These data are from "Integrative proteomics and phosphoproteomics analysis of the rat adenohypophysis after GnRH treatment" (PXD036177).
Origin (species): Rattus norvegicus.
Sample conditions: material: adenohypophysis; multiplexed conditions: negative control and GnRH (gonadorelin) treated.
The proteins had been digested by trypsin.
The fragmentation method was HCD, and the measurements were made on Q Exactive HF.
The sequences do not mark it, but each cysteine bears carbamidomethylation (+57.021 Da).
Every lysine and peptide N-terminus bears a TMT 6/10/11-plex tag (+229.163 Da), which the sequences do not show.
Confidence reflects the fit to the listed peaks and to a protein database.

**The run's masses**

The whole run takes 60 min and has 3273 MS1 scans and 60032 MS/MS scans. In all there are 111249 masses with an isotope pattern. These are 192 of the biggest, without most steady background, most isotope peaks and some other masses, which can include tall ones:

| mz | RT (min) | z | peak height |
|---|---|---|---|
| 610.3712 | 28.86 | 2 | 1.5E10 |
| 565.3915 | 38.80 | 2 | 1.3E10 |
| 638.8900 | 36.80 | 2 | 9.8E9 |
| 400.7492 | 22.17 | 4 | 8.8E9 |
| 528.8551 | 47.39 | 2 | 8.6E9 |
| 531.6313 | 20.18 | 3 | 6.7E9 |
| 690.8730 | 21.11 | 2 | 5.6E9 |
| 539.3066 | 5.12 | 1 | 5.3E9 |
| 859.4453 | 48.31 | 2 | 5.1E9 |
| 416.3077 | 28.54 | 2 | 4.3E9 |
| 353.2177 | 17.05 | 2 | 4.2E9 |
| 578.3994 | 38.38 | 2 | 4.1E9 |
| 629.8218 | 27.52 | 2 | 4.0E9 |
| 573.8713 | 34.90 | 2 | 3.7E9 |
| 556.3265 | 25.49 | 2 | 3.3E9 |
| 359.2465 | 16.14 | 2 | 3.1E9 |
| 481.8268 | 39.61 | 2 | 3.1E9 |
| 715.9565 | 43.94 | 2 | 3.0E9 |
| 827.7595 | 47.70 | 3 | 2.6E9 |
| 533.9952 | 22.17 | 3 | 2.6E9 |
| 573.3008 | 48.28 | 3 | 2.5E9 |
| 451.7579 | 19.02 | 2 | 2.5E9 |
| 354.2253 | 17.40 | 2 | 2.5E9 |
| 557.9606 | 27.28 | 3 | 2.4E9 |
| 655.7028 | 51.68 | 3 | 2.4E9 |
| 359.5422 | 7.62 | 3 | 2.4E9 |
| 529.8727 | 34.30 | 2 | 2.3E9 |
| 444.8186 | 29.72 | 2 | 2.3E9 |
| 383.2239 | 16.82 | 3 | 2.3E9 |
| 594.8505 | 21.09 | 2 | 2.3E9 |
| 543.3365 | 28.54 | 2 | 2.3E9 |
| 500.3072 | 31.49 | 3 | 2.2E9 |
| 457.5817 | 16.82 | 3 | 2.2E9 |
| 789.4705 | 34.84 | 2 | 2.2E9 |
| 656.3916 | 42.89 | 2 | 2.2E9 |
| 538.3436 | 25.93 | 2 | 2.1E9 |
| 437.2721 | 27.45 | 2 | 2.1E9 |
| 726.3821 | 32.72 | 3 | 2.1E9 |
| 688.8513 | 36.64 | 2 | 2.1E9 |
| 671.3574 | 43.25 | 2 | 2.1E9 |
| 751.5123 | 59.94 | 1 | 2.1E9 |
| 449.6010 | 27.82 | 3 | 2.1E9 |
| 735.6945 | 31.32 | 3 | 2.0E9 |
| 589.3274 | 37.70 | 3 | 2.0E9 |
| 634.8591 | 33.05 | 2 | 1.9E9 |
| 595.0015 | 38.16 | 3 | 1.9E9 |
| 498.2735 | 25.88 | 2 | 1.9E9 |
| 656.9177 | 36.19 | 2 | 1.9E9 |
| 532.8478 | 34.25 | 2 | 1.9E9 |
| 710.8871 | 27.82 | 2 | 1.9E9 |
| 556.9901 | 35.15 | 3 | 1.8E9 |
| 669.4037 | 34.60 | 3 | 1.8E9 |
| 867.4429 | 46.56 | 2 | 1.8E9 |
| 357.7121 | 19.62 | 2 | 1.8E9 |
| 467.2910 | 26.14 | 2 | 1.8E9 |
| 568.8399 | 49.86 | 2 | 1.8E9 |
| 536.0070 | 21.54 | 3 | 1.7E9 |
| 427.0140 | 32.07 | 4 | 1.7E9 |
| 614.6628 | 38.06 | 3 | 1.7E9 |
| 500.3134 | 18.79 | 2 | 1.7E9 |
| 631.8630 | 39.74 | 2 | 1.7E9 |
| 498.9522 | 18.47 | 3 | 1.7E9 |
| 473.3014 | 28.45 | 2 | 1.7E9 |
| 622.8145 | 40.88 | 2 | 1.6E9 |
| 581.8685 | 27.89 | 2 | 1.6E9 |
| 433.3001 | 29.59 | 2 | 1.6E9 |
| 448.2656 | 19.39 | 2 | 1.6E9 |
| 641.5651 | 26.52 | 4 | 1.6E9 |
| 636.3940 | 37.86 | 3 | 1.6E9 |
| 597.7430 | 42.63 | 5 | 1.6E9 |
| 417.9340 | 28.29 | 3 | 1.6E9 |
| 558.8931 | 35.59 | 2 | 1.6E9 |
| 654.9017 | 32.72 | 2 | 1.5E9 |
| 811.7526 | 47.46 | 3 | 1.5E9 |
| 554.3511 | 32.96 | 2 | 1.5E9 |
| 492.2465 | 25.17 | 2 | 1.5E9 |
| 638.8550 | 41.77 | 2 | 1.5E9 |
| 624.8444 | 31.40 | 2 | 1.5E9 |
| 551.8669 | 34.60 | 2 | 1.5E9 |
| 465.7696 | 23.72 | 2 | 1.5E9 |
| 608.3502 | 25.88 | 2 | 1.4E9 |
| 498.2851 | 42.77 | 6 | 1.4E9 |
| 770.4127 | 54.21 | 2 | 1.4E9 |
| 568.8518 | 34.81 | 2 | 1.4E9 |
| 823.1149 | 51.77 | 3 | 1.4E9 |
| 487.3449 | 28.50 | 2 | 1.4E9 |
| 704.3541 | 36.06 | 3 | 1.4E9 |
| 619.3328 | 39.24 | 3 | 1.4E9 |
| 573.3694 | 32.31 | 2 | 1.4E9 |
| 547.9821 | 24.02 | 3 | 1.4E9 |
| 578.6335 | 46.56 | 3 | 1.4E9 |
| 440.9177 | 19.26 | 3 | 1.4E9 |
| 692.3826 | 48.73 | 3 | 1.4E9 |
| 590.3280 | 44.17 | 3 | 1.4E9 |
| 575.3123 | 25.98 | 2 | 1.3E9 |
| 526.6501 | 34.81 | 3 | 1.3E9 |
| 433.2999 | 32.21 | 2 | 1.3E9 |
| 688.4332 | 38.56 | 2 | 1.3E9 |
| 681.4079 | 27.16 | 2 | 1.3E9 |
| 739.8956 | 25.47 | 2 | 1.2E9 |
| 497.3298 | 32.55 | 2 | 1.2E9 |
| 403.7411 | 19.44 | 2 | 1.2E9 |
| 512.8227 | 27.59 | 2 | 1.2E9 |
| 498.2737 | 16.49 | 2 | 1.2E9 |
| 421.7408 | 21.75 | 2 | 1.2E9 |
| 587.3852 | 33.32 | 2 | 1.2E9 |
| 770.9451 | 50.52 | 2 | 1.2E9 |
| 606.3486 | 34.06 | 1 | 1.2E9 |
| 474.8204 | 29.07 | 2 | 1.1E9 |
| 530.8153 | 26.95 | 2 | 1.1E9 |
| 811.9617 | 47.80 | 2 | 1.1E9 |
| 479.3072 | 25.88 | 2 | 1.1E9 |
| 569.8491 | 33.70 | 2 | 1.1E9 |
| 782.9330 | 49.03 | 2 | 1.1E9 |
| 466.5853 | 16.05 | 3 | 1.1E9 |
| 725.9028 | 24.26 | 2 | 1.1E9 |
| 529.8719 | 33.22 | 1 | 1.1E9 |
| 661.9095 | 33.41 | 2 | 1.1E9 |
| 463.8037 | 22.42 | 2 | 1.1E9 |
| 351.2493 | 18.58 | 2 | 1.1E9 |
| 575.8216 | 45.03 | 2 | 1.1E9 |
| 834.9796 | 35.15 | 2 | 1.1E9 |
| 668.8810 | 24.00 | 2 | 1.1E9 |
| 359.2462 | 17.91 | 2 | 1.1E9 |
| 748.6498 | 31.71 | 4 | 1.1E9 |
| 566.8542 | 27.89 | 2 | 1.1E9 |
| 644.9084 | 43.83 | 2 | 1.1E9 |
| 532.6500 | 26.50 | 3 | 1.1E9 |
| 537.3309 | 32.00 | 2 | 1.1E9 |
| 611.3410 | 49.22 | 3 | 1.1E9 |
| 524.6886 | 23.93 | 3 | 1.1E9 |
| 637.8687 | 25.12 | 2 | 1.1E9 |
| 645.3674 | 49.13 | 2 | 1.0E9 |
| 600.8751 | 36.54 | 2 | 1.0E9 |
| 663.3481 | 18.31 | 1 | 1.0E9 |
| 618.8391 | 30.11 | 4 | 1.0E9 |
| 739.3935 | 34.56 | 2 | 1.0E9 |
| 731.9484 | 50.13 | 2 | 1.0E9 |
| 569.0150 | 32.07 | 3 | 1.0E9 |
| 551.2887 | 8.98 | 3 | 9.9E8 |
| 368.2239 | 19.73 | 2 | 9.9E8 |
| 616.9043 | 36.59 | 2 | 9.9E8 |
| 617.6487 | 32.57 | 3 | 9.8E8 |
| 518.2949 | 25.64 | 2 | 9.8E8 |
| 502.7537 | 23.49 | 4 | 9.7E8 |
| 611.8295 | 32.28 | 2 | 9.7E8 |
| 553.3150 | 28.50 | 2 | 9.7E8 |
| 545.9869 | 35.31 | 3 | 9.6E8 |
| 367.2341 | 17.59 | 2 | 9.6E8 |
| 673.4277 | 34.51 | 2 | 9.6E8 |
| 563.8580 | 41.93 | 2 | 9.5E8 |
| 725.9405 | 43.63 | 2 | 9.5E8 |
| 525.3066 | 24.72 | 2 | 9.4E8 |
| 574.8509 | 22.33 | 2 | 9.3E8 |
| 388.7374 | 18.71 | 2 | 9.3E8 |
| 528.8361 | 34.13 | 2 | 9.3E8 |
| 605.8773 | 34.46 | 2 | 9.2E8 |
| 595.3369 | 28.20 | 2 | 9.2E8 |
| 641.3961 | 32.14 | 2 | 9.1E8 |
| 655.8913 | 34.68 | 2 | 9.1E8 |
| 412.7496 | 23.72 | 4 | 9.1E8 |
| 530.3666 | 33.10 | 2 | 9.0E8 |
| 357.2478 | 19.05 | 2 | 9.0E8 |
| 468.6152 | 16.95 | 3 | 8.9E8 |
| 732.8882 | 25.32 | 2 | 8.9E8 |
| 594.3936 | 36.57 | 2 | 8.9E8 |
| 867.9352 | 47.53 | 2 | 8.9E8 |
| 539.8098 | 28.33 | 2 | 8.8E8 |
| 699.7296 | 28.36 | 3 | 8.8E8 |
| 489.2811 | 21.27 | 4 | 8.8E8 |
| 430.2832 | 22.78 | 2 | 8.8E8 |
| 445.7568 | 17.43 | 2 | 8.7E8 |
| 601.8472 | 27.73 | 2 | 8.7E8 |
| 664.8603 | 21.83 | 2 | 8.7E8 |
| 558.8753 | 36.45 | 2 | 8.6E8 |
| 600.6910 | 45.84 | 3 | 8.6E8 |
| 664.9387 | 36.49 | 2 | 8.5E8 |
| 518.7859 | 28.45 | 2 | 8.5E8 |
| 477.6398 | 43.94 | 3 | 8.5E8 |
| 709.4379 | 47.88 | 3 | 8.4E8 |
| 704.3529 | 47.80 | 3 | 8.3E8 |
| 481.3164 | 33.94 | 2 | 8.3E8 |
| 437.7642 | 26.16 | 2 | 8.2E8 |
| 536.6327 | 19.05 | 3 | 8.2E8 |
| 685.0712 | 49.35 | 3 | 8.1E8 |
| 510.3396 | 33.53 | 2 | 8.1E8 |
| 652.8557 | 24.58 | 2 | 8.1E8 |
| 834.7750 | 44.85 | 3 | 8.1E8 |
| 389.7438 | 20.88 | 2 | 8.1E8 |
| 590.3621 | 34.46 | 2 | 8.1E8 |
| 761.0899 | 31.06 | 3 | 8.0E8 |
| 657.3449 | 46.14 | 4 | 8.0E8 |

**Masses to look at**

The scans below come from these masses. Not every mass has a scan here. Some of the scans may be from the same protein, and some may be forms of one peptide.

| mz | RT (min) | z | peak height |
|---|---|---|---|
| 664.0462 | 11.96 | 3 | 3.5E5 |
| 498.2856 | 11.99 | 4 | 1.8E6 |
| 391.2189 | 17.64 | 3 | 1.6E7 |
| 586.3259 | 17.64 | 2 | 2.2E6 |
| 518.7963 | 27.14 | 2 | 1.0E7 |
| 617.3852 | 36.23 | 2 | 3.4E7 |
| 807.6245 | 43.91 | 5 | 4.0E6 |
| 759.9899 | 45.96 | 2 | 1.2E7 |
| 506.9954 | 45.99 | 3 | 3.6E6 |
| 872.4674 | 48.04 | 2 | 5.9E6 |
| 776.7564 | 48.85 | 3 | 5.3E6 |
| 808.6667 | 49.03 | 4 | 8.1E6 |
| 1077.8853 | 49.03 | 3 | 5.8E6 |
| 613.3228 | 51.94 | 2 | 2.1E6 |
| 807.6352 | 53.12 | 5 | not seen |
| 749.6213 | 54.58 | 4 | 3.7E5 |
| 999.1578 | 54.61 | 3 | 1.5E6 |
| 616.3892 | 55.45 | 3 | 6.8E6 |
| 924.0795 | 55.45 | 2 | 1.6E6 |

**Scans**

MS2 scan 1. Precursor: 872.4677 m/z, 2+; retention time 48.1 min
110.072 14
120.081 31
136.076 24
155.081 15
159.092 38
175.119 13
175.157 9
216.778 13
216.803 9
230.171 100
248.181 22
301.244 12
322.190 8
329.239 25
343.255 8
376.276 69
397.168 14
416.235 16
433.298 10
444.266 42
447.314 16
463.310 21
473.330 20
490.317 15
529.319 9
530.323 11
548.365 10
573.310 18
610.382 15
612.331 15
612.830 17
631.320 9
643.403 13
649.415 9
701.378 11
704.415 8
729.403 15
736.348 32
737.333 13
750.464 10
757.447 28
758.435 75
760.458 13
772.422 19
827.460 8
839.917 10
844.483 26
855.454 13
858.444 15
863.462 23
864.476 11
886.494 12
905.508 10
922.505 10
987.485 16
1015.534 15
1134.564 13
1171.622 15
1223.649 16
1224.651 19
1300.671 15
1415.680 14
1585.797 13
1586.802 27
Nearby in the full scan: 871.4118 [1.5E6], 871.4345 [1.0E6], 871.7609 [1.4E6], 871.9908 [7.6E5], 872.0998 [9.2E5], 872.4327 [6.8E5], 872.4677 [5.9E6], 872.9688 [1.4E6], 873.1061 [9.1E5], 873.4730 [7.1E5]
Proposed peptides:
1. VDEGVEEFFSK - high, 99%
From: Capping protein regulator and myosin 1 linker 2 (Carmil2, A0A8I6AF10)
Fragment annotation:
110.072 14 unassigned
120.081 31 imm(F)
136.076 24 unassigned
155.081 15 unassigned
159.092 38 unassigned
175.119 13 unassigned
175.157 9 unassigned
216.778 13 unassigned
216.803 9 unassigned
230.171 100 cleaved tag
248.181 22 unassigned
301.244 12 a1
322.190 8 unassigned
329.239 25 b1
343.255 8 unassigned
376.276 69 y1
397.168 14 unassigned
416.235 16 unassigned
433.298 10 unassigned
444.266 42 b2
447.314 16 unassigned
463.310 21 y2
473.330 20 unassigned
490.317 15 unassigned
529.319 9 unassigned
530.323 11 unassigned
548.365 10 unassigned
573.310 18 b3
610.382 15 y3
612.331 15 b4-H2O
612.830 17 unassigned
631.320 9 unassigned
643.403 13 unassigned
649.415 9 unassigned
701.378 11 unassigned
704.415 8 unassigned
729.403 15 b5
736.348 32 unassigned
737.333 13 unassigned
750.464 10 unassigned
757.447 28 y4
758.435 75 unassigned
760.458 13 unassigned
772.422 19 unassigned
827.460 8 unassigned
839.917 10 unassigned
844.483 26 unassigned
855.454 13 unassigned
858.444 15 b6
863.462 23 p-H2O(2+)
864.476 11 unassigned
886.494 12 y5
905.508 10 unassigned
922.505 10 unassigned
987.485 16 b7
1015.534 15 y6
1134.564 13 b8
1171.622 15 y8
1223.649 16 unassigned
1224.651 19 unassigned
1300.671 15 y9
1415.680 14 y10
1585.797 13 unassigned
1586.802 27 unassigned

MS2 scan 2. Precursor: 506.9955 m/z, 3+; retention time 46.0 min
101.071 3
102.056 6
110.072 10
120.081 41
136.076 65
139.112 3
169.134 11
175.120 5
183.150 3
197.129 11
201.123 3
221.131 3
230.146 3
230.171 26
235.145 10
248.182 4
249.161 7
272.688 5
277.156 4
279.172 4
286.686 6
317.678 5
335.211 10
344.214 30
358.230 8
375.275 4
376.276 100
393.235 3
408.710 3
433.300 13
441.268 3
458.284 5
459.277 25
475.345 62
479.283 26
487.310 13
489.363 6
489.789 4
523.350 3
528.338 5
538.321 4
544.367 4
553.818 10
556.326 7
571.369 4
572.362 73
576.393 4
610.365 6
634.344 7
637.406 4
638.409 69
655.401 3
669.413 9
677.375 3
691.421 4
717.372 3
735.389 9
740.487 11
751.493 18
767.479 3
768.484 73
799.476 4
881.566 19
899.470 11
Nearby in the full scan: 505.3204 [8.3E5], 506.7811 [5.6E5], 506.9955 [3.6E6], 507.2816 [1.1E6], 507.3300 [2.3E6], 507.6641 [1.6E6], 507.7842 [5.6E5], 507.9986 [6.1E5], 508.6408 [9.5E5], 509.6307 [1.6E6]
Proposed peptides:
1. QTLPVIYVK - high, 99%
From: Glycogen synthase kinase-3 beta (Gsk3b, P18266)
Fragment annotation:
101.071 3 imm(Q)
102.056 6 unassigned
110.072 10 unassigned
120.081 41 unassigned
136.076 65 imm(Y)
139.112 3 unassigned
169.134 11 int. PV-CO
175.120 5 unassigned
183.150 3 unassigned
197.129 11 int. PV
201.123 3 unassigned
221.131 3 unassigned
230.146 3 unassigned
230.171 26 cleaved tag
235.145 10 unassigned
248.182 4 unassigned
249.161 7 int. IY-CO
272.688 5 unassigned
277.156 4 int. IY
279.172 4 unassigned
286.686 6 unassigned
317.678 5 unassigned
335.211 10 unassigned
344.214 30 unassigned
358.230 8 b1
375.275 4 unassigned
376.276 100 y1
393.235 3 unassigned
408.710 3 unassigned
433.300 13 unassigned
441.268 3 b2-H2O
458.284 5 unassigned
459.277 25 b2
475.345 62 y2
479.283 26 unassigned
487.310 13 unassigned
489.363 6 unassigned
489.789 4 unassigned
523.350 3 unassigned
528.338 5 unassigned
538.321 4 unassigned
544.367 4 a3
553.818 10 unassigned
556.326 7 unassigned
571.369 4 unassigned
572.362 73 b3
576.393 4 unassigned
610.365 6 unassigned
634.344 7 unassigned
637.406 4 unassigned
638.409 69 y3
655.401 3 unassigned
669.413 9 b4
677.375 3 unassigned
691.421 4 unassigned
717.372 3 unassigned
735.389 9 unassigned
740.487 11 a5
751.493 18 y4
767.479 3 unassigned
768.484 73 b5
799.476 4 unassigned
881.566 19 b6
899.470 11 unassigned

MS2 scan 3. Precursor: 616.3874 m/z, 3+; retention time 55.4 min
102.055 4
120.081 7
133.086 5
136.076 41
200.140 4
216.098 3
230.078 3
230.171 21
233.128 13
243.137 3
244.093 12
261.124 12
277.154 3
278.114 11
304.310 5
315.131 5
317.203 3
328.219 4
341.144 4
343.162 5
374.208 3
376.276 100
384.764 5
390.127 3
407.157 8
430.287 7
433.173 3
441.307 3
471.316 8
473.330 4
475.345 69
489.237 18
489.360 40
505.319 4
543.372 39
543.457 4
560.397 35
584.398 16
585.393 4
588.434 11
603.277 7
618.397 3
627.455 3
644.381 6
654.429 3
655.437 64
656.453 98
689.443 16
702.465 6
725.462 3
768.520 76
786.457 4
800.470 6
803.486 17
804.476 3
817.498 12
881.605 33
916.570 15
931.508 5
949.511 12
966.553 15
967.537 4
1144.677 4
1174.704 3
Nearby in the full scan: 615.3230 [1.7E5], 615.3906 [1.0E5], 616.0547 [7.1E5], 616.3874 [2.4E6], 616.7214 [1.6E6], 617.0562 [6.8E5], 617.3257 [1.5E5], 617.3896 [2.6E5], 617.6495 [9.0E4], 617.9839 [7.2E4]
Proposed peptides:
1. LGALALIYNEALK - high, 99%
From: Protein S100-A6 (S100a6, P05964)
Fragment annotation:
102.055 4 imm(E)
120.081 7 unassigned
133.086 5 unassigned
136.076 41 imm(Y)
200.140 4 unassigned
216.098 3 int. NE-CO
230.078 3 unassigned
230.171 21 cleaved tag
233.128 13 unassigned
243.137 3 unassigned
244.093 12 int. NE
261.124 12 unassigned
277.154 3 int. IY
278.114 11 int. YN
304.310 5 unassigned
315.131 5 int. NEA
317.203 3 unassigned
328.219 4 unassigned
341.144 4 unassigned
343.162 5 unassigned
374.208 3 unassigned
376.276 100 y1
384.764 5 unassigned
390.127 3 unassigned
407.157 8 int. YNE
430.287 7 unassigned
433.173 3 unassigned
441.307 3 unassigned
471.316 8 b3
473.330 4 unassigned
475.345 69 unassigned
489.237 18 unassigned
489.360 40 y2
505.319 4 unassigned
543.372 39 y3-NH3
543.457 4 unassigned
560.397 35 y3
584.398 16 b4
585.393 4 unassigned
588.434 11 unassigned
603.277 7 unassigned
618.397 3 unassigned
627.455 3 unassigned
644.381 6 unassigned
654.429 3 unassigned
655.437 64 b5
656.453 98 unassigned
689.443 16 y4
702.465 6 unassigned
725.462 3 unassigned
768.520 76 b6
786.457 4 y5-NH3
800.470 6 unassigned
803.486 17 y5
804.476 3 unassigned
817.498 12 unassigned
881.605 33 b7
916.570 15 unassigned
931.508 5 unassigned
949.511 12 y6-NH3
966.553 15 y6
967.537 4 unassigned
1144.677 4 unassigned
1174.704 3 y8-H2O

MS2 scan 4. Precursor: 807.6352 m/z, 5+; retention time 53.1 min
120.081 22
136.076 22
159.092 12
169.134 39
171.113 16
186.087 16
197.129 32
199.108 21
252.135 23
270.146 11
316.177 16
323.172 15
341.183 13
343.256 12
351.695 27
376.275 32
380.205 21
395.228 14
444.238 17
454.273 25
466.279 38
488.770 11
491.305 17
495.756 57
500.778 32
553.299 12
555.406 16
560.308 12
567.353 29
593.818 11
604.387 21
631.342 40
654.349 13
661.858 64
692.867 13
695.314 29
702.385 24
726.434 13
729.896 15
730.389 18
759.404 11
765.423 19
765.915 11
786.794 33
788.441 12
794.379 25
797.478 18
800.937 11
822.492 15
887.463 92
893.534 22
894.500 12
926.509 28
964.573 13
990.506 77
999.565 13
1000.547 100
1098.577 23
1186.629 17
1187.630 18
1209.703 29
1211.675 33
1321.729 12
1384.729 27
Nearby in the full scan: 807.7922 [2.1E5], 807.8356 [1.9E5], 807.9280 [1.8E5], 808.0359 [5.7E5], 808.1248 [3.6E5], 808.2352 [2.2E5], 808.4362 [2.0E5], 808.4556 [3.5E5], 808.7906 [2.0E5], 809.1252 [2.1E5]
Proposed peptides:
1. AMQAAGQIPATALLPTMTPDGLAVTPTPVPVVGSQM[Oxidation]TR - fairly high, 90%
From: Splicing factor U2AF subunit (U2af2, F2Z3T9)
Fragment annotation:
120.081 22 unassigned
136.076 22 unassigned
159.092 12 unassigned
169.134 39 unassigned
171.113 16 unassigned
186.087 16 unassigned
197.129 32 unassigned
199.108 21 unassigned
252.135 23 int. PAT-H2O
270.146 11 int. PAT
316.177 16 unassigned
323.172 15 unassigned
341.183 13 int. PATA
343.256 12 unassigned
351.695 27 unassigned
376.275 32 unassigned
380.205 21 unassigned
395.228 14 int. PTPV
444.238 17 unassigned
454.273 25 unassigned
466.279 38 unassigned
488.770 11 unassigned
491.305 17 unassigned
495.756 57 y9(2+)
500.778 32 unassigned
553.299 12 int. PDGLAV
555.406 16 unassigned
560.308 12 b3
567.353 29 int. PATALL
593.818 11 y11(2+)
604.387 21 unassigned
631.342 40 b4
654.349 13 unassigned
661.858 64 unassigned
692.867 13 y13(2+)
695.314 29 y6
702.385 24 b5
726.434 13 unassigned
729.896 15 unassigned
730.389 18 y7-CH4SO
759.404 11 b6
765.423 19 unassigned
765.915 11 unassigned
786.794 33 unassigned
788.441 12 unassigned
794.379 25 y7
797.478 18 unassigned
800.937 11 unassigned
822.492 15 unassigned
887.463 92 b7
893.534 22 unassigned
894.500 12 unassigned
926.509 28 y9-CH4SO
964.573 13 unassigned
990.506 77 y9
999.565 13 unassigned
1000.547 100 b8
1098.577 23 unassigned
1186.629 17 y11
1187.630 18 y11 iso1
1209.703 29 unassigned
1211.675 33 unassigned
1321.729 12 unassigned
1384.729 27 y13

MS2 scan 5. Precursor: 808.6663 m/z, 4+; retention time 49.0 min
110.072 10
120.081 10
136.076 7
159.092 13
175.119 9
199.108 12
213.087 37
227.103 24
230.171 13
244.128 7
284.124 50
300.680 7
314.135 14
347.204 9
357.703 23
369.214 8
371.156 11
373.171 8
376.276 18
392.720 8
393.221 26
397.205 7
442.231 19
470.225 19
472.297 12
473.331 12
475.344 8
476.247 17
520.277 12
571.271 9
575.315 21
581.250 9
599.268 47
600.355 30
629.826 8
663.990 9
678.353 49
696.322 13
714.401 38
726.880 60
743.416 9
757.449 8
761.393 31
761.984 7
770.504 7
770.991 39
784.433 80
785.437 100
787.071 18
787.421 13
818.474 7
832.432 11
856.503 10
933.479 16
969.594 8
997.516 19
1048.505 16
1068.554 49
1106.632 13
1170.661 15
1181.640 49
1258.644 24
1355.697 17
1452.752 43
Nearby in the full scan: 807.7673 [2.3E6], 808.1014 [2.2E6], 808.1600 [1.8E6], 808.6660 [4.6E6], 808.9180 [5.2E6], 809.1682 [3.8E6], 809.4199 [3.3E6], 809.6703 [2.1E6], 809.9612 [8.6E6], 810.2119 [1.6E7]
Proposed peptides:
1. ELQNAPDAIPESGVEPPPLDTAWVEATR - high, 98%
From: COP9 signalosome complex subunit 1 (Gps1, P97834)
Fragment annotation:
110.072 10 unassigned
120.081 10 unassigned
136.076 7 unassigned
159.092 13 imm(W)
175.119 9 y1
199.108 12 int. PE-CO
213.087 37 int. PD
227.103 24 int. PE
230.171 13 cleaved tag
244.128 7 int. SGV
284.124 50 int. APD
300.680 7 unassigned
314.135 14 int. PES
347.204 9 y3
357.703 23 unassigned
369.214 8 unassigned
371.156 11 int. PESG
373.171 8 int. ESGV
376.276 18 unassigned
392.720 8 unassigned
393.221 26 unassigned
397.205 7 unassigned
442.231 19 unassigned
470.225 19 int. PESGV
472.297 12 b2
473.331 12 unassigned
475.344 8 unassigned
476.247 17 y4
520.277 12 int. PPPLD
571.271 9 unassigned
575.315 21 y5
581.250 9 unassigned
599.268 47 int. PESGVE
600.355 30 b3
629.826 8 y11(2+)
663.990 9 unassigned
678.353 49 y12(2+)
696.322 13 unassigned
714.401 38 b4
726.880 60 y13(2+)
743.416 9 unassigned
757.449 8 unassigned
761.393 31 y6
761.984 7 unassigned
770.504 7 unassigned
770.991 39 unassigned
784.433 80 unassigned
785.437 100 b5
787.071 18 unassigned
787.421 13 unassigned
818.474 7 unassigned
832.432 11 y7
856.503 10 unassigned
933.479 16 y8
969.594 8 unassigned
997.516 19 b7
1048.505 16 y9
1068.554 49 b8
1106.632 13 unassigned
1170.661 15 unassigned
1181.640 49 b9
1258.644 24 y11
1355.697 17 y12
1452.752 43 y13

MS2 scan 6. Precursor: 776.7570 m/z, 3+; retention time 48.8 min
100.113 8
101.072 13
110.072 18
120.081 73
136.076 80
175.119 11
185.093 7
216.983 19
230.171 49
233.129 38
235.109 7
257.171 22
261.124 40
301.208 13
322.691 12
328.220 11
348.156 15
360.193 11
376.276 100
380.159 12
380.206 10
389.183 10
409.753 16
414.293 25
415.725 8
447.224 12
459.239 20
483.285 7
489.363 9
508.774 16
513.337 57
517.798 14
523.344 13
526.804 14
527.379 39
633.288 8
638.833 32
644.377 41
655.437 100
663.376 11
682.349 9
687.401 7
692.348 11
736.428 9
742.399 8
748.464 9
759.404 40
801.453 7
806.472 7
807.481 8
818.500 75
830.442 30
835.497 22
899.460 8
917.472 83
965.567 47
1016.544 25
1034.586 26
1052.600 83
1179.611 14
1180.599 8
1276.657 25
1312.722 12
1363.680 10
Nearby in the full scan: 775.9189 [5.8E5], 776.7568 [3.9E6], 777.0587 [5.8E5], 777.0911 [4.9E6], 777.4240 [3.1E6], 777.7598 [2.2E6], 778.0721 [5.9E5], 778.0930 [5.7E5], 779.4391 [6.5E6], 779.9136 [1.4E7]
Proposed peptides:
1. ALIQYFSPYVSADMHK - high, 99%
From: COP9 signalosome complex subunit 1 (Gps1, P97834)
Fragment annotation:
100.113 8 unassigned
101.072 13 imm(Q)
110.072 18 imm(H)
120.081 73 imm(F)
136.076 80 imm(Y)
175.119 11 unassigned
185.093 7 int. SP
216.983 19 unassigned
230.171 49 cleaved tag
233.129 38 int. PY-CO
235.109 7 int. FS
257.171 22 y2(2+)
261.124 40 int. PY
301.208 13 b1
322.691 12 y3(2+)
328.220 11 unassigned
348.156 15 int. SPY
360.193 11 int. PYV
376.276 100 y1
380.159 12 unassigned
380.206 10 y4(2+)
389.183 10 unassigned
409.753 16 unassigned
414.293 25 b2
415.725 8 y5(2+)
447.224 12 int. SPYV
459.239 20 y6(2+)
483.285 7 unassigned
489.363 9 unassigned
508.774 16 y7(2+)
513.337 57 y2
517.798 14 unassigned
523.344 13 unassigned
526.804 14 unassigned
527.379 39 b3
633.288 8 int. PYVSAD
638.833 32 y9(2+)
644.377 41 y3
655.437 100 b4
663.376 11 unassigned
682.349 9 y10(2+)
687.401 7 unassigned
692.348 11 unassigned
736.428 9 unassigned
742.399 8 unassigned
748.464 9 unassigned
759.404 40 y4
801.453 7 unassigned
806.472 7 unassigned
807.481 8 unassigned
818.500 75 b5
830.442 30 y5
835.497 22 unassigned
899.460 8 y6-H2O
917.472 83 y6
965.567 47 b6
1016.544 25 y7
1034.586 26 b7-H2O
1052.600 83 b7
1179.611 14 y8
1180.599 8 unassigned
1276.657 25 y9
1312.722 12 b9
1363.680 10 y10

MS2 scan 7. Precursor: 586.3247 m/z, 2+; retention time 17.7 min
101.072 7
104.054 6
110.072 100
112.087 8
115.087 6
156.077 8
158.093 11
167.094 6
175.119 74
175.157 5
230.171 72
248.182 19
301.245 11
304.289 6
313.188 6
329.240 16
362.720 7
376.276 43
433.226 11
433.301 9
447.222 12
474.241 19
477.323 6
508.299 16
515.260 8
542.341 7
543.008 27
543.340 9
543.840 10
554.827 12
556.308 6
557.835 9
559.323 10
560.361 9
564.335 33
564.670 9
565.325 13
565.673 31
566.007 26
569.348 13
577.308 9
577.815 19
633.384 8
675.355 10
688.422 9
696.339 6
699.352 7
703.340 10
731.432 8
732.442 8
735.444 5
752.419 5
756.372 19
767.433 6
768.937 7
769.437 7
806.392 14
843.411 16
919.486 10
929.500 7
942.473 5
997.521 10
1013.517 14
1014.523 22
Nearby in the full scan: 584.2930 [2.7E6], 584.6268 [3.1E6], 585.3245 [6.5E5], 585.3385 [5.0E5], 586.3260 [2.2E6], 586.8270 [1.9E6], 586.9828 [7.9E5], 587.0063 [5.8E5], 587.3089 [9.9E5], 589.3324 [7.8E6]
Proposed peptides:
1. VFGPTHER - fairly high, 95%
From: UDP-N-acetylglucosamine--dolichyl-phosphate N-acetylglucosaminephosphotransferase (Dpagt1, Q6P4Z8)
Fragment annotation:
101.072 7 unassigned
104.054 6 unassigned
110.072 100 imm(H)
112.087 8 imm(R-NH3)
115.087 6 unassigned
156.077 8 unassigned
158.093 11 y1-NH3
167.094 6 unassigned
175.119 74 y1
175.157 5 unassigned
230.171 72 cleaved tag
248.182 19 unassigned
301.245 11 a1
304.289 6 unassigned
313.188 6 unassigned
329.240 16 b1
362.720 7 unassigned
376.276 43 unassigned
433.226 11 unassigned
433.301 9 unassigned
447.222 12 unassigned
474.241 19 unassigned
477.323 6 unassigned
508.299 16 unassigned
515.260 8 unassigned
542.341 7 unassigned
543.008 27 unassigned
543.340 9 unassigned
543.840 10 unassigned
554.827 12 unassigned
556.308 6 unassigned
557.835 9 unassigned
559.323 10 unassigned
560.361 9 unassigned
564.335 33 unassigned
564.670 9 unassigned
565.325 13 unassigned
565.673 31 unassigned
566.007 26 unassigned
569.348 13 unassigned
577.308 9 unassigned
577.815 19 p-NH3(2+)
633.384 8 unassigned
675.355 10 unassigned
688.422 9 unassigned
696.339 6 y6
699.352 7 unassigned
703.340 10 unassigned
731.432 8 b5
732.442 8 unassigned
735.444 5 unassigned
752.419 5 unassigned
756.372 19 unassigned
767.433 6 unassigned
768.937 7 unassigned
769.437 7 unassigned
806.392 14 unassigned
843.411 16 y7
919.486 10 unassigned
929.500 7 unassigned
942.473 5 unassigned
997.521 10 b7
1013.517 14 unassigned
1014.523 22 unassigned

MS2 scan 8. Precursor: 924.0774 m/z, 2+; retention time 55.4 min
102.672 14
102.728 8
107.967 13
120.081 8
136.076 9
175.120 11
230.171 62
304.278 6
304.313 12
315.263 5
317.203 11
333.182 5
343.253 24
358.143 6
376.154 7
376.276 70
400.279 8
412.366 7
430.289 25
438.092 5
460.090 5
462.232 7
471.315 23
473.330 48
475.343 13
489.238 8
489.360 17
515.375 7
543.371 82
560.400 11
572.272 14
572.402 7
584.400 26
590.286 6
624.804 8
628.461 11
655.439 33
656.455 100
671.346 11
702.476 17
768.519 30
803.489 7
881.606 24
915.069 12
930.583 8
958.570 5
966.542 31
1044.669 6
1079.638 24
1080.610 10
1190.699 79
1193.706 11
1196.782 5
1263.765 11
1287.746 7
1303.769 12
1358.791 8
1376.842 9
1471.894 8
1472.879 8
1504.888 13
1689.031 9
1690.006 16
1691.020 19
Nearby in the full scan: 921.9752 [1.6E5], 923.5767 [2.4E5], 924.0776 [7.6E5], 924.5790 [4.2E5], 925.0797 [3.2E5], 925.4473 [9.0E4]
The same neutral mass as scan 3, at another charge and at about the same time. Shared peaks include scan 3's b5, b6, b7, y1, y2, y3, y5 and y6.
Proposed peptides:
1. LGALALIYNEALK - high, 99%
From: Protein S100-A6 (S100a6, P05964)
Fragment annotation:
102.672 14 unassigned
102.728 8 unassigned
107.967 13 unassigned
120.081 8 unassigned
136.076 9 imm(Y)
175.120 11 unassigned
230.171 62 cleaved tag
304.278 6 unassigned
304.313 12 unassigned
315.263 5 a1
317.203 11 unassigned
333.182 5 unassigned
343.253 24 b1
358.143 6 unassigned
376.154 7 unassigned
376.276 70 y1
400.279 8 b2
412.366 7 unassigned
430.289 25 unassigned
438.092 5 unassigned
460.090 5 unassigned
462.232 7 unassigned
471.315 23 b3
473.330 48 unassigned
475.343 13 unassigned
489.238 8 unassigned
489.360 17 y2
515.375 7 unassigned
543.371 82 y3-NH3
560.400 11 y3
572.272 14 unassigned
572.402 7 unassigned
584.400 26 b4
590.286 6 unassigned
624.804 8 unassigned
628.461 11 unassigned
655.439 33 b5
656.455 100 unassigned
671.346 11 unassigned
702.476 17 unassigned
768.519 30 b6
803.489 7 y5
881.606 24 b7
915.069 12 p-H2O(2+)
930.583 8 unassigned
958.570 5 unassigned
966.542 31 y6
1044.669 6 b8
1079.638 24 y7
1080.610 10 unassigned
1190.699 79 unassigned
1193.706 11 unassigned
1196.782 5 unassigned
1263.765 11 y9
1287.746 7 b10
1303.769 12 unassigned
1358.791 8 b11
1376.842 9 y10
1471.894 8 b12
1472.879 8 unassigned
1504.888 13 y12
1689.031 9 unassigned
1690.006 16 unassigned
1691.020 19 unassigned

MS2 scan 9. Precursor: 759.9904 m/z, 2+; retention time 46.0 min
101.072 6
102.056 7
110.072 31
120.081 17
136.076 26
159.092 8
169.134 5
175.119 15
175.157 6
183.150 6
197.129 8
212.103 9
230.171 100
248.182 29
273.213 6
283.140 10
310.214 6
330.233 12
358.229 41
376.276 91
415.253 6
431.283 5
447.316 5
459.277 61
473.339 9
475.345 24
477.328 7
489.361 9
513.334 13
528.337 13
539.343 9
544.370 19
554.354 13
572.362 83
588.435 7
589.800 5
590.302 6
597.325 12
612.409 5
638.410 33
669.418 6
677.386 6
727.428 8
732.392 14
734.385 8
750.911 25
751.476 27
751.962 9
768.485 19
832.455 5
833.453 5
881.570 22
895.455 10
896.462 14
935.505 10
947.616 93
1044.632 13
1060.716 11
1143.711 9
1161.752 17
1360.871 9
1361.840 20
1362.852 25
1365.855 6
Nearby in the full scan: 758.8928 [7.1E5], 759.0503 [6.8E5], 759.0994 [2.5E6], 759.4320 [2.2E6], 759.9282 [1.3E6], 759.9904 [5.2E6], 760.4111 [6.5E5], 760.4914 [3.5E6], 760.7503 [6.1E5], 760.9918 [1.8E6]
Same neutral mass as scan 2, in a different charge state and at about the same time. Recurring here: scan 2's b2, b3, b4, b5, b6, y1, y2 and y3.
Proposed peptides:
1. QTLPVIYVK - high, 99%
From: Glycogen synthase kinase-3 beta (Gsk3b, P18266)
Fragment annotation:
101.072 6 imm(Q)
102.056 7 unassigned
110.072 31 unassigned
120.081 17 unassigned
136.076 26 imm(Y)
159.092 8 unassigned
169.134 5 int. PV-CO
175.119 15 unassigned
175.157 6 unassigned
183.150 6 unassigned
197.129 8 int. PV
212.103 9 unassigned
230.171 100 cleaved tag
248.182 29 unassigned
273.213 6 unassigned
283.140 10 unassigned
310.214 6 int. LPV
330.233 12 a1
358.229 41 b1
376.276 91 y1
415.253 6 unassigned
431.283 5 a2
447.316 5 unassigned
459.277 61 b2
473.339 9 unassigned
475.345 24 y2
477.328 7 unassigned
489.361 9 unassigned
513.334 13 unassigned
528.337 13 unassigned
539.343 9 unassigned
544.370 19 a3
554.354 13 b3-H2O
572.362 83 b3
588.435 7 unassigned
589.800 5 unassigned
590.302 6 unassigned
597.325 12 unassigned
612.409 5 unassigned
638.410 33 y3
669.418 6 b4
677.386 6 unassigned
727.428 8 unassigned
732.392 14 unassigned
734.385 8 unassigned
750.911 25 unassigned
751.476 27 p-NH3(2+)
751.962 9 unassigned
768.485 19 b5
832.455 5 unassigned
833.453 5 unassigned
881.570 22 b6
895.455 10 unassigned
896.462 14 unassigned
935.505 10 unassigned
947.616 93 y6
1044.632 13 b7
1060.716 11 unassigned
1143.711 9 b8
1161.752 17 y8
1360.871 9 unassigned
1361.840 20 unassigned
1362.852 25 unassigned
1365.855 6 unassigned

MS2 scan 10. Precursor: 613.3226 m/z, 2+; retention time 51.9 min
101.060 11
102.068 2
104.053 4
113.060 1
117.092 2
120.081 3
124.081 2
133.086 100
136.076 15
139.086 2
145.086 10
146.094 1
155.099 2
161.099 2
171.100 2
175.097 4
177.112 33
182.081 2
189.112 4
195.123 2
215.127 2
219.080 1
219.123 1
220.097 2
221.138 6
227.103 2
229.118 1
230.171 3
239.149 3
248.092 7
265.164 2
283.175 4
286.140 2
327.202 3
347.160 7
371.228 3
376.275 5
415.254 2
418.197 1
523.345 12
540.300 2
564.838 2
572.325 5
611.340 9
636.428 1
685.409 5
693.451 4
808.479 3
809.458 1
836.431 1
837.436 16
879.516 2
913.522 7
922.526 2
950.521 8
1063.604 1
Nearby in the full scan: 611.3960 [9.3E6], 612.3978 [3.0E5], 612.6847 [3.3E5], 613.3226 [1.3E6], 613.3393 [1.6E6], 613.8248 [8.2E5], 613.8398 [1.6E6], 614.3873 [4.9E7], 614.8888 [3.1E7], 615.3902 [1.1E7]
Proposed peptides:
1. DNLLLDMY - low, 55%
From: COP9 signalosome complex subunit 1 (Gps1, P97834), if the peptide is right
Fragment annotation:
101.060 11 unassigned
102.068 2 unassigned
104.053 4 imm(M)
113.060 1 unassigned
117.092 2 unassigned
120.081 3 unassigned
124.081 2 unassigned
133.086 100 unassigned
136.076 15 imm(Y)
139.086 2 unassigned
145.086 10 unassigned
146.094 1 unassigned
155.099 2 unassigned
161.099 2 unassigned
171.100 2 unassigned
175.097 4 unassigned
177.112 33 unassigned
182.081 2 y1
189.112 4 unassigned
195.123 2 unassigned
215.127 2 unassigned
219.080 1 unassigned
219.123 1 unassigned
220.097 2 unassigned
221.138 6 unassigned
227.103 2 unassigned
229.118 1 unassigned
230.171 3 cleaved tag
239.149 3 unassigned
248.092 7 unassigned
265.164 2 unassigned
283.175 4 unassigned
286.140 2 unassigned
327.202 3 unassigned
347.160 7 unassigned
371.228 3 unassigned
376.275 5 unassigned
415.254 2 unassigned
418.197 1 unassigned
523.345 12 unassigned
540.300 2 unassigned
564.838 2 unassigned
572.325 5 b3
611.340 9 unassigned
636.428 1 unassigned
685.409 5 b4
693.451 4 unassigned
808.479 3 unassigned
809.458 1 unassigned
836.431 1 unassigned
837.436 16 unassigned
879.516 2 unassigned
913.522 7 b6
922.526 2 unassigned
950.521 8 unassigned
1063.604 1 unassigned

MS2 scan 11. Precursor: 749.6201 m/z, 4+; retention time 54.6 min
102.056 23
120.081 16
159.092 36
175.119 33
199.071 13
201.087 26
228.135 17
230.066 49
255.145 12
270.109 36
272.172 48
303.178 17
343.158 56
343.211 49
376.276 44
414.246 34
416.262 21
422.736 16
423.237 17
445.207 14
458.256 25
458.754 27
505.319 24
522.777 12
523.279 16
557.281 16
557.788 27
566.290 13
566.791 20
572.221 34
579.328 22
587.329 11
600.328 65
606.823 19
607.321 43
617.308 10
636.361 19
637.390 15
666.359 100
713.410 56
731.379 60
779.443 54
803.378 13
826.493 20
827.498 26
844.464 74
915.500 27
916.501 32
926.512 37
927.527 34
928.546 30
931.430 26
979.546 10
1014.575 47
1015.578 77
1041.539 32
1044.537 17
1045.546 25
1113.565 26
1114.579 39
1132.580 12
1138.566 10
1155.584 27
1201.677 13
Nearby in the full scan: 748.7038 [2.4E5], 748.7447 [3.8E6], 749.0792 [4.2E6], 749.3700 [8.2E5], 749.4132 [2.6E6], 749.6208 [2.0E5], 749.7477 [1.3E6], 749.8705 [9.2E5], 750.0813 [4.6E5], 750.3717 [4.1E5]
Proposed peptides:
1. NTGDADQWCPLLETLTDAEMEK - fairly high, 90%
From: SWI/SNF-related matrix-associated actin-dependent regulator of chromatin subfamily B member 1 (Smarcb1, A0ABK0KYM1)
Fragment annotation:
102.056 23 imm(E)
120.081 16 unassigned
159.092 36 imm(W)
175.119 33 unassigned
199.071 13 unassigned
201.087 26 unassigned
228.135 17 unassigned
230.066 49 unassigned
255.145 12 unassigned
270.109 36 unassigned
272.172 48 unassigned
303.178 17 unassigned
343.158 56 unassigned
343.211 49 unassigned
376.276 44 y1
414.246 34 unassigned
416.262 21 unassigned
422.736 16 unassigned
423.237 17 unassigned
445.207 14 unassigned
458.256 25 unassigned
458.754 27 unassigned
505.319 24 y2
522.777 12 unassigned
523.279 16 unassigned
557.281 16 unassigned
557.788 27 unassigned
566.290 13 unassigned
566.791 20 unassigned
572.221 34 unassigned
579.328 22 unassigned
587.329 11 unassigned
600.328 65 unassigned
606.823 19 unassigned
607.321 43 unassigned
617.308 10 b4
636.361 19 y3
637.390 15 unassigned
666.359 100 unassigned
713.410 56 unassigned
731.379 60 unassigned
779.443 54 unassigned
803.378 13 b6
826.493 20 unassigned
827.498 26 unassigned
844.464 74 unassigned
915.500 27 unassigned
916.501 32 unassigned
926.512 37 unassigned
927.527 34 unassigned
928.546 30 unassigned
931.430 26 b7
979.546 10 unassigned
1014.575 47 unassigned
1015.578 77 unassigned
1041.539 32 unassigned
1044.537 17 unassigned
1045.546 25 unassigned
1113.565 26 unassigned
1114.579 39 unassigned
1132.580 12 unassigned
1138.566 10 unassigned
1155.584 27 unassigned
1201.677 13 unassigned
Further peaks fit a co-eluting peptide: ELDSGLAESVSTLIWAAPR (3+, m/z 748.75): y1 175.119, y2 272.172, y3 343.211, y4 414.246, y5 600.328, y6 713.410, b5 731.379, y7 826.493, b6 844.464, b7 915.500, y9 1014.575, b8 1044.537

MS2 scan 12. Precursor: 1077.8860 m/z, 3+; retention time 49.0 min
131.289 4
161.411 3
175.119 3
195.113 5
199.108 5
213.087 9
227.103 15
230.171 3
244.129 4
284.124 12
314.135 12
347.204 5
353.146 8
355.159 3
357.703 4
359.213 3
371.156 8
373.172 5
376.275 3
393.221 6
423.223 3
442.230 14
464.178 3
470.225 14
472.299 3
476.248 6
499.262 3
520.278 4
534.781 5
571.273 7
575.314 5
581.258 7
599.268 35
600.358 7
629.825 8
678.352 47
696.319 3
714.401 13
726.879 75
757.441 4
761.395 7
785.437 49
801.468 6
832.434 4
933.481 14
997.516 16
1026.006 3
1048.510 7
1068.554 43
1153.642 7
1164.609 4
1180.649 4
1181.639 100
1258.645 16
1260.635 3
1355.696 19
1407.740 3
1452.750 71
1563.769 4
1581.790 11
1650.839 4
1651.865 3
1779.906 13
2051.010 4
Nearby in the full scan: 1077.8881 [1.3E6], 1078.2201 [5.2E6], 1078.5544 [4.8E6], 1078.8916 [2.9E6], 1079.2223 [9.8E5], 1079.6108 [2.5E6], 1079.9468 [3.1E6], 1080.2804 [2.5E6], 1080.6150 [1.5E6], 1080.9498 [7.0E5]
Same neutral mass as scan 5, in a different charge state and at about the same time. Shared peaks include scan 5's y8, y9, y11, y11(2+), y12, y12(2+), y13 and y13(2+).
Proposed peptides:
1. ELQNAPDAIPESGVEPPPLDTAWVEATR - high, 99%
From: COP9 signalosome complex subunit 1 (Gps1, P97834)
Fragment annotation:
131.289 4 unassigned
161.411 3 unassigned
175.119 3 y1
195.113 5 int. PP
199.108 5 int. PE-CO
213.087 9 int. PD
227.103 15 int. PE
230.171 3 cleaved tag
244.129 4 int. SGV
284.124 12 int. APD
314.135 12 int. PES
347.204 5 y3
353.146 8 unassigned
355.159 3 int. APDA
357.703 4 unassigned
359.213 3 b1
371.156 8 int. PESG
373.172 5 int. ESGV
376.275 3 unassigned
393.221 6 unassigned
423.223 3 int. VEPP
442.230 14 unassigned
464.178 3 unassigned
470.225 14 int. PESGV
472.299 3 b2
476.248 6 y4
499.262 3 unassigned
520.278 4 int. PPPLD
534.781 5 unassigned
571.273 7 unassigned
575.314 5 y5
581.258 7 unassigned
599.268 35 int. PESGVE
600.358 7 b3
629.825 8 y11(2+)
678.352 47 y12(2+)
696.319 3 unassigned
714.401 13 b4
726.879 75 y13(2+)
757.441 4 a5
761.395 7 y6
785.437 49 b5
801.468 6 unassigned
832.434 4 y7
933.481 14 y8
997.516 16 b7
1026.006 3 y19(2+)
1048.510 7 y9
1068.554 43 b8
1153.642 7 a9
1164.609 4 b9-NH3
1180.649 4 unassigned
1181.639 100 b9
1258.645 16 y11
1260.635 3 unassigned
1355.696 19 y12
1407.740 3 b11
1452.750 71 y13
1563.769 4 y14-H2O
1581.790 11 y14
1650.839 4 unassigned
1651.865 3 unassigned
1779.906 13 b15
2051.010 4 y19

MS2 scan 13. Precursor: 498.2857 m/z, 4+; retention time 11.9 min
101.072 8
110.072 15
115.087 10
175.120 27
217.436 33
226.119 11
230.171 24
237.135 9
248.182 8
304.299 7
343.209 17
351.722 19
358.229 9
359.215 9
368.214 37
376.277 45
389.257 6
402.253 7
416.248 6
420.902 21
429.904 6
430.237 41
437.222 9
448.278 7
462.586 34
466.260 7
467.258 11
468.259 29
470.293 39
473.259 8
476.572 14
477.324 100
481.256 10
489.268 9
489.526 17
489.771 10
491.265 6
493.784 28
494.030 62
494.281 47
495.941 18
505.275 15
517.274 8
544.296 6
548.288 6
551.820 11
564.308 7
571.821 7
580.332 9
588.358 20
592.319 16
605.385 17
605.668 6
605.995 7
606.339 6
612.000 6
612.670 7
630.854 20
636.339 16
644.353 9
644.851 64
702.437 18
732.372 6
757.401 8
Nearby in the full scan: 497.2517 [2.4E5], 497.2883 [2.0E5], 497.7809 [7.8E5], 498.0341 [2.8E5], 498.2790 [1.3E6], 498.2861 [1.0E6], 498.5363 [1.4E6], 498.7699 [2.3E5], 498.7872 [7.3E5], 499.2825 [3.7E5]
Proposed peptides:
1. KDREDGEPQTK - high, 98%
From: Coiled-coil domain containing 12 (Predicted), isoform CRA_a (Ccdc12, A6I3G1)
Fragment annotation:
101.072 8 imm(Q)
110.072 15 unassigned
115.087 10 unassigned
175.120 27 unassigned
217.436 33 unassigned
226.119 11 int. PQ
230.171 24 cleaved tag
237.135 9 unassigned
248.182 8 unassigned
304.299 7 unassigned
343.209 17 y4-NH3(2+)
351.722 19 y4(2+)
358.229 9 unassigned
359.215 9 unassigned
368.214 37 b5(3+)
376.277 45 y1
389.257 6 unassigned
402.253 7 unassigned
416.248 6 y5(2+)
420.902 21 unassigned
429.904 6 unassigned
430.237 41 b7(3+)
437.222 9 unassigned
448.278 7 unassigned
462.586 34 b8(3+)
466.260 7 unassigned
467.258 11 unassigned
468.259 29 unassigned
470.293 39 unassigned
473.259 8 unassigned
476.572 14 unassigned
477.324 100 y2
481.256 10 unassigned
489.268 9 unassigned
489.526 17 unassigned
489.771 10 unassigned
491.265 6 unassigned
493.784 28 p-H2O(4+)
494.030 62 p-NH3(4+)
494.281 47 p-NH3(4+) iso1
495.941 18 unassigned
505.275 15 b9(3+)
517.274 8 unassigned
544.296 6 unassigned
548.288 6 unassigned
551.820 11 b5(2+)
564.308 7 unassigned
571.821 7 b6-NH3(2+)
580.332 9 b6(2+)
588.358 20 y3-NH3
592.319 16 unassigned
605.385 17 y3
605.668 6 unassigned
605.995 7 unassigned
606.339 6 unassigned
612.000 6 unassigned
612.670 7 unassigned
630.854 20 unassigned
636.339 16 b7-NH3(2+)
644.353 9 unassigned
644.851 64 b7(2+)
702.437 18 y4
732.372 6 unassigned
757.401 8 b9(2+)

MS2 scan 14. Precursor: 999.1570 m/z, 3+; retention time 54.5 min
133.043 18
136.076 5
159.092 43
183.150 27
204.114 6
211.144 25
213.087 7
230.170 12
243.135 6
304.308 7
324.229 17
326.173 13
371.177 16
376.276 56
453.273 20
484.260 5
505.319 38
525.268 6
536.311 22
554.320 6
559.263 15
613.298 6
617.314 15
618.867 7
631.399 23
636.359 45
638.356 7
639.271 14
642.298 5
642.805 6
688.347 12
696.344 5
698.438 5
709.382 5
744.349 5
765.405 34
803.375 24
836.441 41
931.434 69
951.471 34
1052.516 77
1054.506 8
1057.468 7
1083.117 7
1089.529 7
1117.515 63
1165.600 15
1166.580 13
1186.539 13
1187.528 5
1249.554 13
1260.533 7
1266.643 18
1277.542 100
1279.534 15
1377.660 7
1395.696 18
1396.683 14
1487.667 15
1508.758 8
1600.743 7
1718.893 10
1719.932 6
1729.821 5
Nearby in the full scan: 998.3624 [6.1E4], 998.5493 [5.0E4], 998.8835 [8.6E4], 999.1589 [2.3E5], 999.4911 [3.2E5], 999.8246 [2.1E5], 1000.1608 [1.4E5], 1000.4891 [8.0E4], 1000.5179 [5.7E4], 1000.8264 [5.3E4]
The same neutral mass as scan 11, in a different charge state and at about the same time. The peaks in common include scan 11's b4, b6, b7, y1, y2 and y3.
Proposed peptides:
1. NTGDADQWCPLLETLTDAEMEK - high, 99%
From: SWI/SNF-related matrix-associated actin-dependent regulator of chromatin subfamily B member 1 (Smarcb1, A0ABK0KYM1)
Fragment annotation:
133.043 18 imm(C(cam))
136.076 5 unassigned
159.092 43 imm(W)
183.150 27 int. PL-CO
204.114 6 unassigned
211.144 25 int. PL
213.087 7 unassigned
230.170 12 cleaved tag
243.135 6 int. LE
304.308 7 unassigned
324.229 17 int. PLL
326.173 13 unassigned
371.177 16 int. CPL
376.276 56 y1
453.273 20 int. PLLE
484.260 5 int. CPLL
505.319 38 y2
525.268 6 unassigned
536.311 22 unassigned
554.320 6 int. PLLET
559.263 15 unassigned
613.298 6 unassigned
617.314 15 b4
618.867 7 unassigned
631.399 23 unassigned
636.359 45 y3
638.356 7 unassigned
639.271 14 unassigned
642.298 5 unassigned
642.805 6 unassigned
688.347 12 b5
696.344 5 unassigned
698.438 5 unassigned
709.382 5 unassigned
744.349 5 unassigned
765.405 34 y4
803.375 24 b6
836.441 41 y5
931.434 69 b7
951.471 34 y6
1052.516 77 y7
1054.506 8 unassigned
1057.468 7 unassigned
1083.117 7 unassigned
1089.529 7 unassigned
1117.515 63 b8
1165.600 15 y8
1166.580 13 unassigned
1186.539 13 unassigned
1187.528 5 unassigned
1249.554 13 a9
1260.533 7 b9-NH3
1266.643 18 y9
1277.542 100 b9
1279.534 15 unassigned
1377.660 7 unassigned
1395.696 18 y10
1396.683 14 unassigned
1487.667 15 b11
1508.758 8 y11
1600.743 7 unassigned
1718.893 10 y13
1719.932 6 unassigned
1729.821 5 b13

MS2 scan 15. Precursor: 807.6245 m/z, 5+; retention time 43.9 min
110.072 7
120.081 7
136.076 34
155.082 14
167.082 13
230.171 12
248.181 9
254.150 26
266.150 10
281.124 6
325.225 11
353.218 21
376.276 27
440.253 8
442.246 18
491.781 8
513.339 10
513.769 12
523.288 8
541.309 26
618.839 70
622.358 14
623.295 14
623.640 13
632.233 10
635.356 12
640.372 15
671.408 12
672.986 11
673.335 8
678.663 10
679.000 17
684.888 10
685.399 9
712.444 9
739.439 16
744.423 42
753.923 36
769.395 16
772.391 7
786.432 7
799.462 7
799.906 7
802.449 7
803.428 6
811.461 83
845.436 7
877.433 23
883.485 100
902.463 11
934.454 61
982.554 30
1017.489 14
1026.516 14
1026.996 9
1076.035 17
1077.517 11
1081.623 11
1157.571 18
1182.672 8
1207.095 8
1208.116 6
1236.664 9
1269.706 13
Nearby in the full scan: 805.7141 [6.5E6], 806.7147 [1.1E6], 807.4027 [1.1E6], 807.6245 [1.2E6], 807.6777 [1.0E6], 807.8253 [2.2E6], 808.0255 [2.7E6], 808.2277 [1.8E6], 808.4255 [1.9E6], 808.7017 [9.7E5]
Proposed peptides:
1. RPHDYQPLPGM[Oxidation]SENPSVYVPGVVSTVVPDSAHK - high, 99%
From: Splicing factor U2AF subunit (U2af2, F2Z3T9)
Fragment annotation:
110.072 7 imm(H)
120.081 7 unassigned
136.076 34 imm(Y)
155.082 14 int. PG
167.082 13 unassigned
230.171 12 cleaved tag
248.181 9 unassigned
254.150 26 int. VPG
266.150 10 unassigned
281.124 6 unassigned
325.225 11 unassigned
353.218 21 int. VPGV
376.276 27 y1
440.253 8 int. PGVVS
442.246 18 y6(2+)
491.781 8 y7(2+)
513.339 10 y2
513.769 12 b6(2+)
523.288 8 unassigned
541.309 26 unassigned
618.839 70 b8(2+)
622.358 14 unassigned
623.295 14 unassigned
623.640 13 unassigned
632.233 10 int. PGM[Oxidation]SEN
635.356 12 y10(2+)
640.372 15 unassigned
671.408 12 y4
672.986 11 unassigned
673.335 8 unassigned
678.663 10 unassigned
679.000 17 unassigned
684.888 10 y11(2+)
685.399 9 unassigned
712.444 9 unassigned
739.439 16 unassigned
744.423 42 unassigned
753.923 36 y13-H2O(2+)
769.395 16 b11(2+)
772.391 7 unassigned
786.432 7 y5
799.462 7 unassigned
799.906 7 unassigned
802.449 7 y14-H2O(2+)
803.428 6 unassigned
811.461 83 y14(2+)
845.436 7 unassigned
877.433 23 b13(2+)
883.485 100 y6
902.463 11 unassigned
934.454 61 b14(2+)
982.554 30 y7
1017.489 14 b16-H2O(2+)
1026.516 14 unassigned
1026.996 9 unassigned
1076.035 17 b17(2+)
1077.517 11 unassigned
1081.623 11 y8
1157.571 18 b18(2+)
1182.672 8 y9
1207.095 8 b19(2+)
1208.116 6 unassigned
1236.664 9 b8
1269.706 13 y10

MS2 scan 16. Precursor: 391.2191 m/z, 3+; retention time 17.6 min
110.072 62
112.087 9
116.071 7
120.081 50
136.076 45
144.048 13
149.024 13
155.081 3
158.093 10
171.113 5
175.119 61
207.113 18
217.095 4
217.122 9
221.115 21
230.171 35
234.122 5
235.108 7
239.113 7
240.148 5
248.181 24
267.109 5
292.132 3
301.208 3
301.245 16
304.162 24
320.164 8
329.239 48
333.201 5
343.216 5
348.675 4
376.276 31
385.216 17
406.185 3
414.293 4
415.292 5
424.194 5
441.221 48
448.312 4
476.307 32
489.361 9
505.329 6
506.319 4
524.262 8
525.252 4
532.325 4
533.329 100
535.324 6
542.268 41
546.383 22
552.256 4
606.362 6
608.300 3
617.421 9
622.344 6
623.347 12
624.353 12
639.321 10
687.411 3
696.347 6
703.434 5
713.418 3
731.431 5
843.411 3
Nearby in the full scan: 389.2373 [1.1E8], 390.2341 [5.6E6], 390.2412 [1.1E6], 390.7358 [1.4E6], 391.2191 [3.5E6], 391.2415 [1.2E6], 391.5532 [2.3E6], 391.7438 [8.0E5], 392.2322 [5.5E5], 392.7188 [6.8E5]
The same neutral mass as scan 7, at another charge and at about the same time. Shared peaks include scan 7's b1, b5, y1, y6 and y7.
Proposed peptides:
1. VFGPTHER - high, 99%
From: UDP-N-acetylglucosamine--dolichyl-phosphate N-acetylglucosaminephosphotransferase (Dpagt1, Q6P4Z8)
Fragment annotation:
110.072 62 imm(H)
112.087 9 imm(R-NH3)
116.071 7 unassigned
120.081 50 imm(F)
136.076 45 unassigned
144.048 13 unassigned
149.024 13 unassigned
155.081 3 int. GP
158.093 10 y1-NH3
171.113 5 unassigned
175.119 61 y1
207.113 18 unassigned
217.095 4 unassigned
217.122 9 unassigned
221.115 21 y3(2+)
230.171 35 cleaved tag
234.122 5 unassigned
235.108 7 unassigned
239.113 7 int. TH
240.148 5 unassigned
248.181 24 unassigned
267.109 5 int. HE
292.132 3 unassigned
301.208 3 unassigned
301.245 16 a1
304.162 24 y2
320.164 8 y5(2+)
329.239 48 b1
333.201 5 unassigned
343.216 5 unassigned
348.675 4 y6(2+)
376.276 31 unassigned
385.216 17 p-H2O(3+)
406.185 3 unassigned
414.293 4 unassigned
415.292 5 unassigned
424.194 5 y3-NH3
441.221 48 y3
448.312 4 a2
476.307 32 b2
489.361 9 unassigned
505.329 6 a3
506.319 4 unassigned
524.262 8 y4-H2O
525.252 4 unassigned
532.325 4 unassigned
533.329 100 b3
535.324 6 unassigned
542.268 41 y4
546.383 22 unassigned
552.256 4 unassigned
606.362 6 unassigned
608.300 3 unassigned
617.421 9 unassigned
622.344 6 unassigned
623.347 12 unassigned
624.353 12 unassigned
639.321 10 y5
687.411 3 unassigned
696.347 6 y6
703.434 5 a5
713.418 3 b5-H2O
731.431 5 b5
843.411 3 y7

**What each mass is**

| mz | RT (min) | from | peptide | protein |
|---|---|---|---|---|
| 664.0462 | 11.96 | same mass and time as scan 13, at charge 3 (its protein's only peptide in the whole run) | KDREDGEPQTK | Ccdc12 (rests on one peptide) |
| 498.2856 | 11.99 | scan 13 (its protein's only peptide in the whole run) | KDREDGEPQTK | Ccdc12 (rests on one peptide) |
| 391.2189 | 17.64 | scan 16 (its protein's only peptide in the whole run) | VFGPTHER | Dpagt1 (rests on one peptide) |
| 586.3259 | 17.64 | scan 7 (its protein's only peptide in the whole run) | VFGPTHER | Dpagt1 (rests on one peptide) |
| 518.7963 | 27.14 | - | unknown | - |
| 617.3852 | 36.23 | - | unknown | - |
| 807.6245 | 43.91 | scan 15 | RPHDYQPLPGM[Oxidation]SENPSVYVPGVVSTVVPDSAHK | U2af2 |
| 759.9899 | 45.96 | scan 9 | QTLPVIYVK | Gsk3b |
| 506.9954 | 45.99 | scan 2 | QTLPVIYVK | Gsk3b |
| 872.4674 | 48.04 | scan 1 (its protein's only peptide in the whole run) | VDEGVEEFFSK | Carmil2 (rests on one peptide) |
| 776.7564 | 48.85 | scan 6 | ALIQYFSPYVSADMHK | Gps1 |
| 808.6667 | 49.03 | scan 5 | ELQNAPDAIPESGVEPPPLDTAWVEATR | Gps1 |
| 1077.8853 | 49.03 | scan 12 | ELQNAPDAIPESGVEPPPLDTAWVEATR | Gps1 |
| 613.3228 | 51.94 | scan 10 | DNLLLDMY (uncertain) | Gps1, if the peptide is right |
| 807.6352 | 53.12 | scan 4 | AMQAAGQIPATALLPTMTPDGLAVTPTPVPVVGSQM[Oxidation]TR | U2af2 |
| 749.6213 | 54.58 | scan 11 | NTGDADQWCPLLETLTDAEMEK | Smarcb1 |
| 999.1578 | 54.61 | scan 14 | NTGDADQWCPLLETLTDAEMEK | Smarcb1 |
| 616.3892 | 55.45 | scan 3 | LGALALIYNEALK | S100a6 |
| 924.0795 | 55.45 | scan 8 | LGALALIYNEALK | S100a6 |

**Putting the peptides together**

- Scans 4 and 15: 2 peptides of Splicing factor U2AF subunit (U2af2, F2Z3T9). These scans cover residues 109-146 and 228-260 of its 475 residues.
- Scans 5, 6 and 12: 2 peptides of COP9 signalosome complex subunit 1 (Gps1, P97834). These scans cover residues 88-115 and 353-368 of its 471 residues. Scan 10 may belong here too.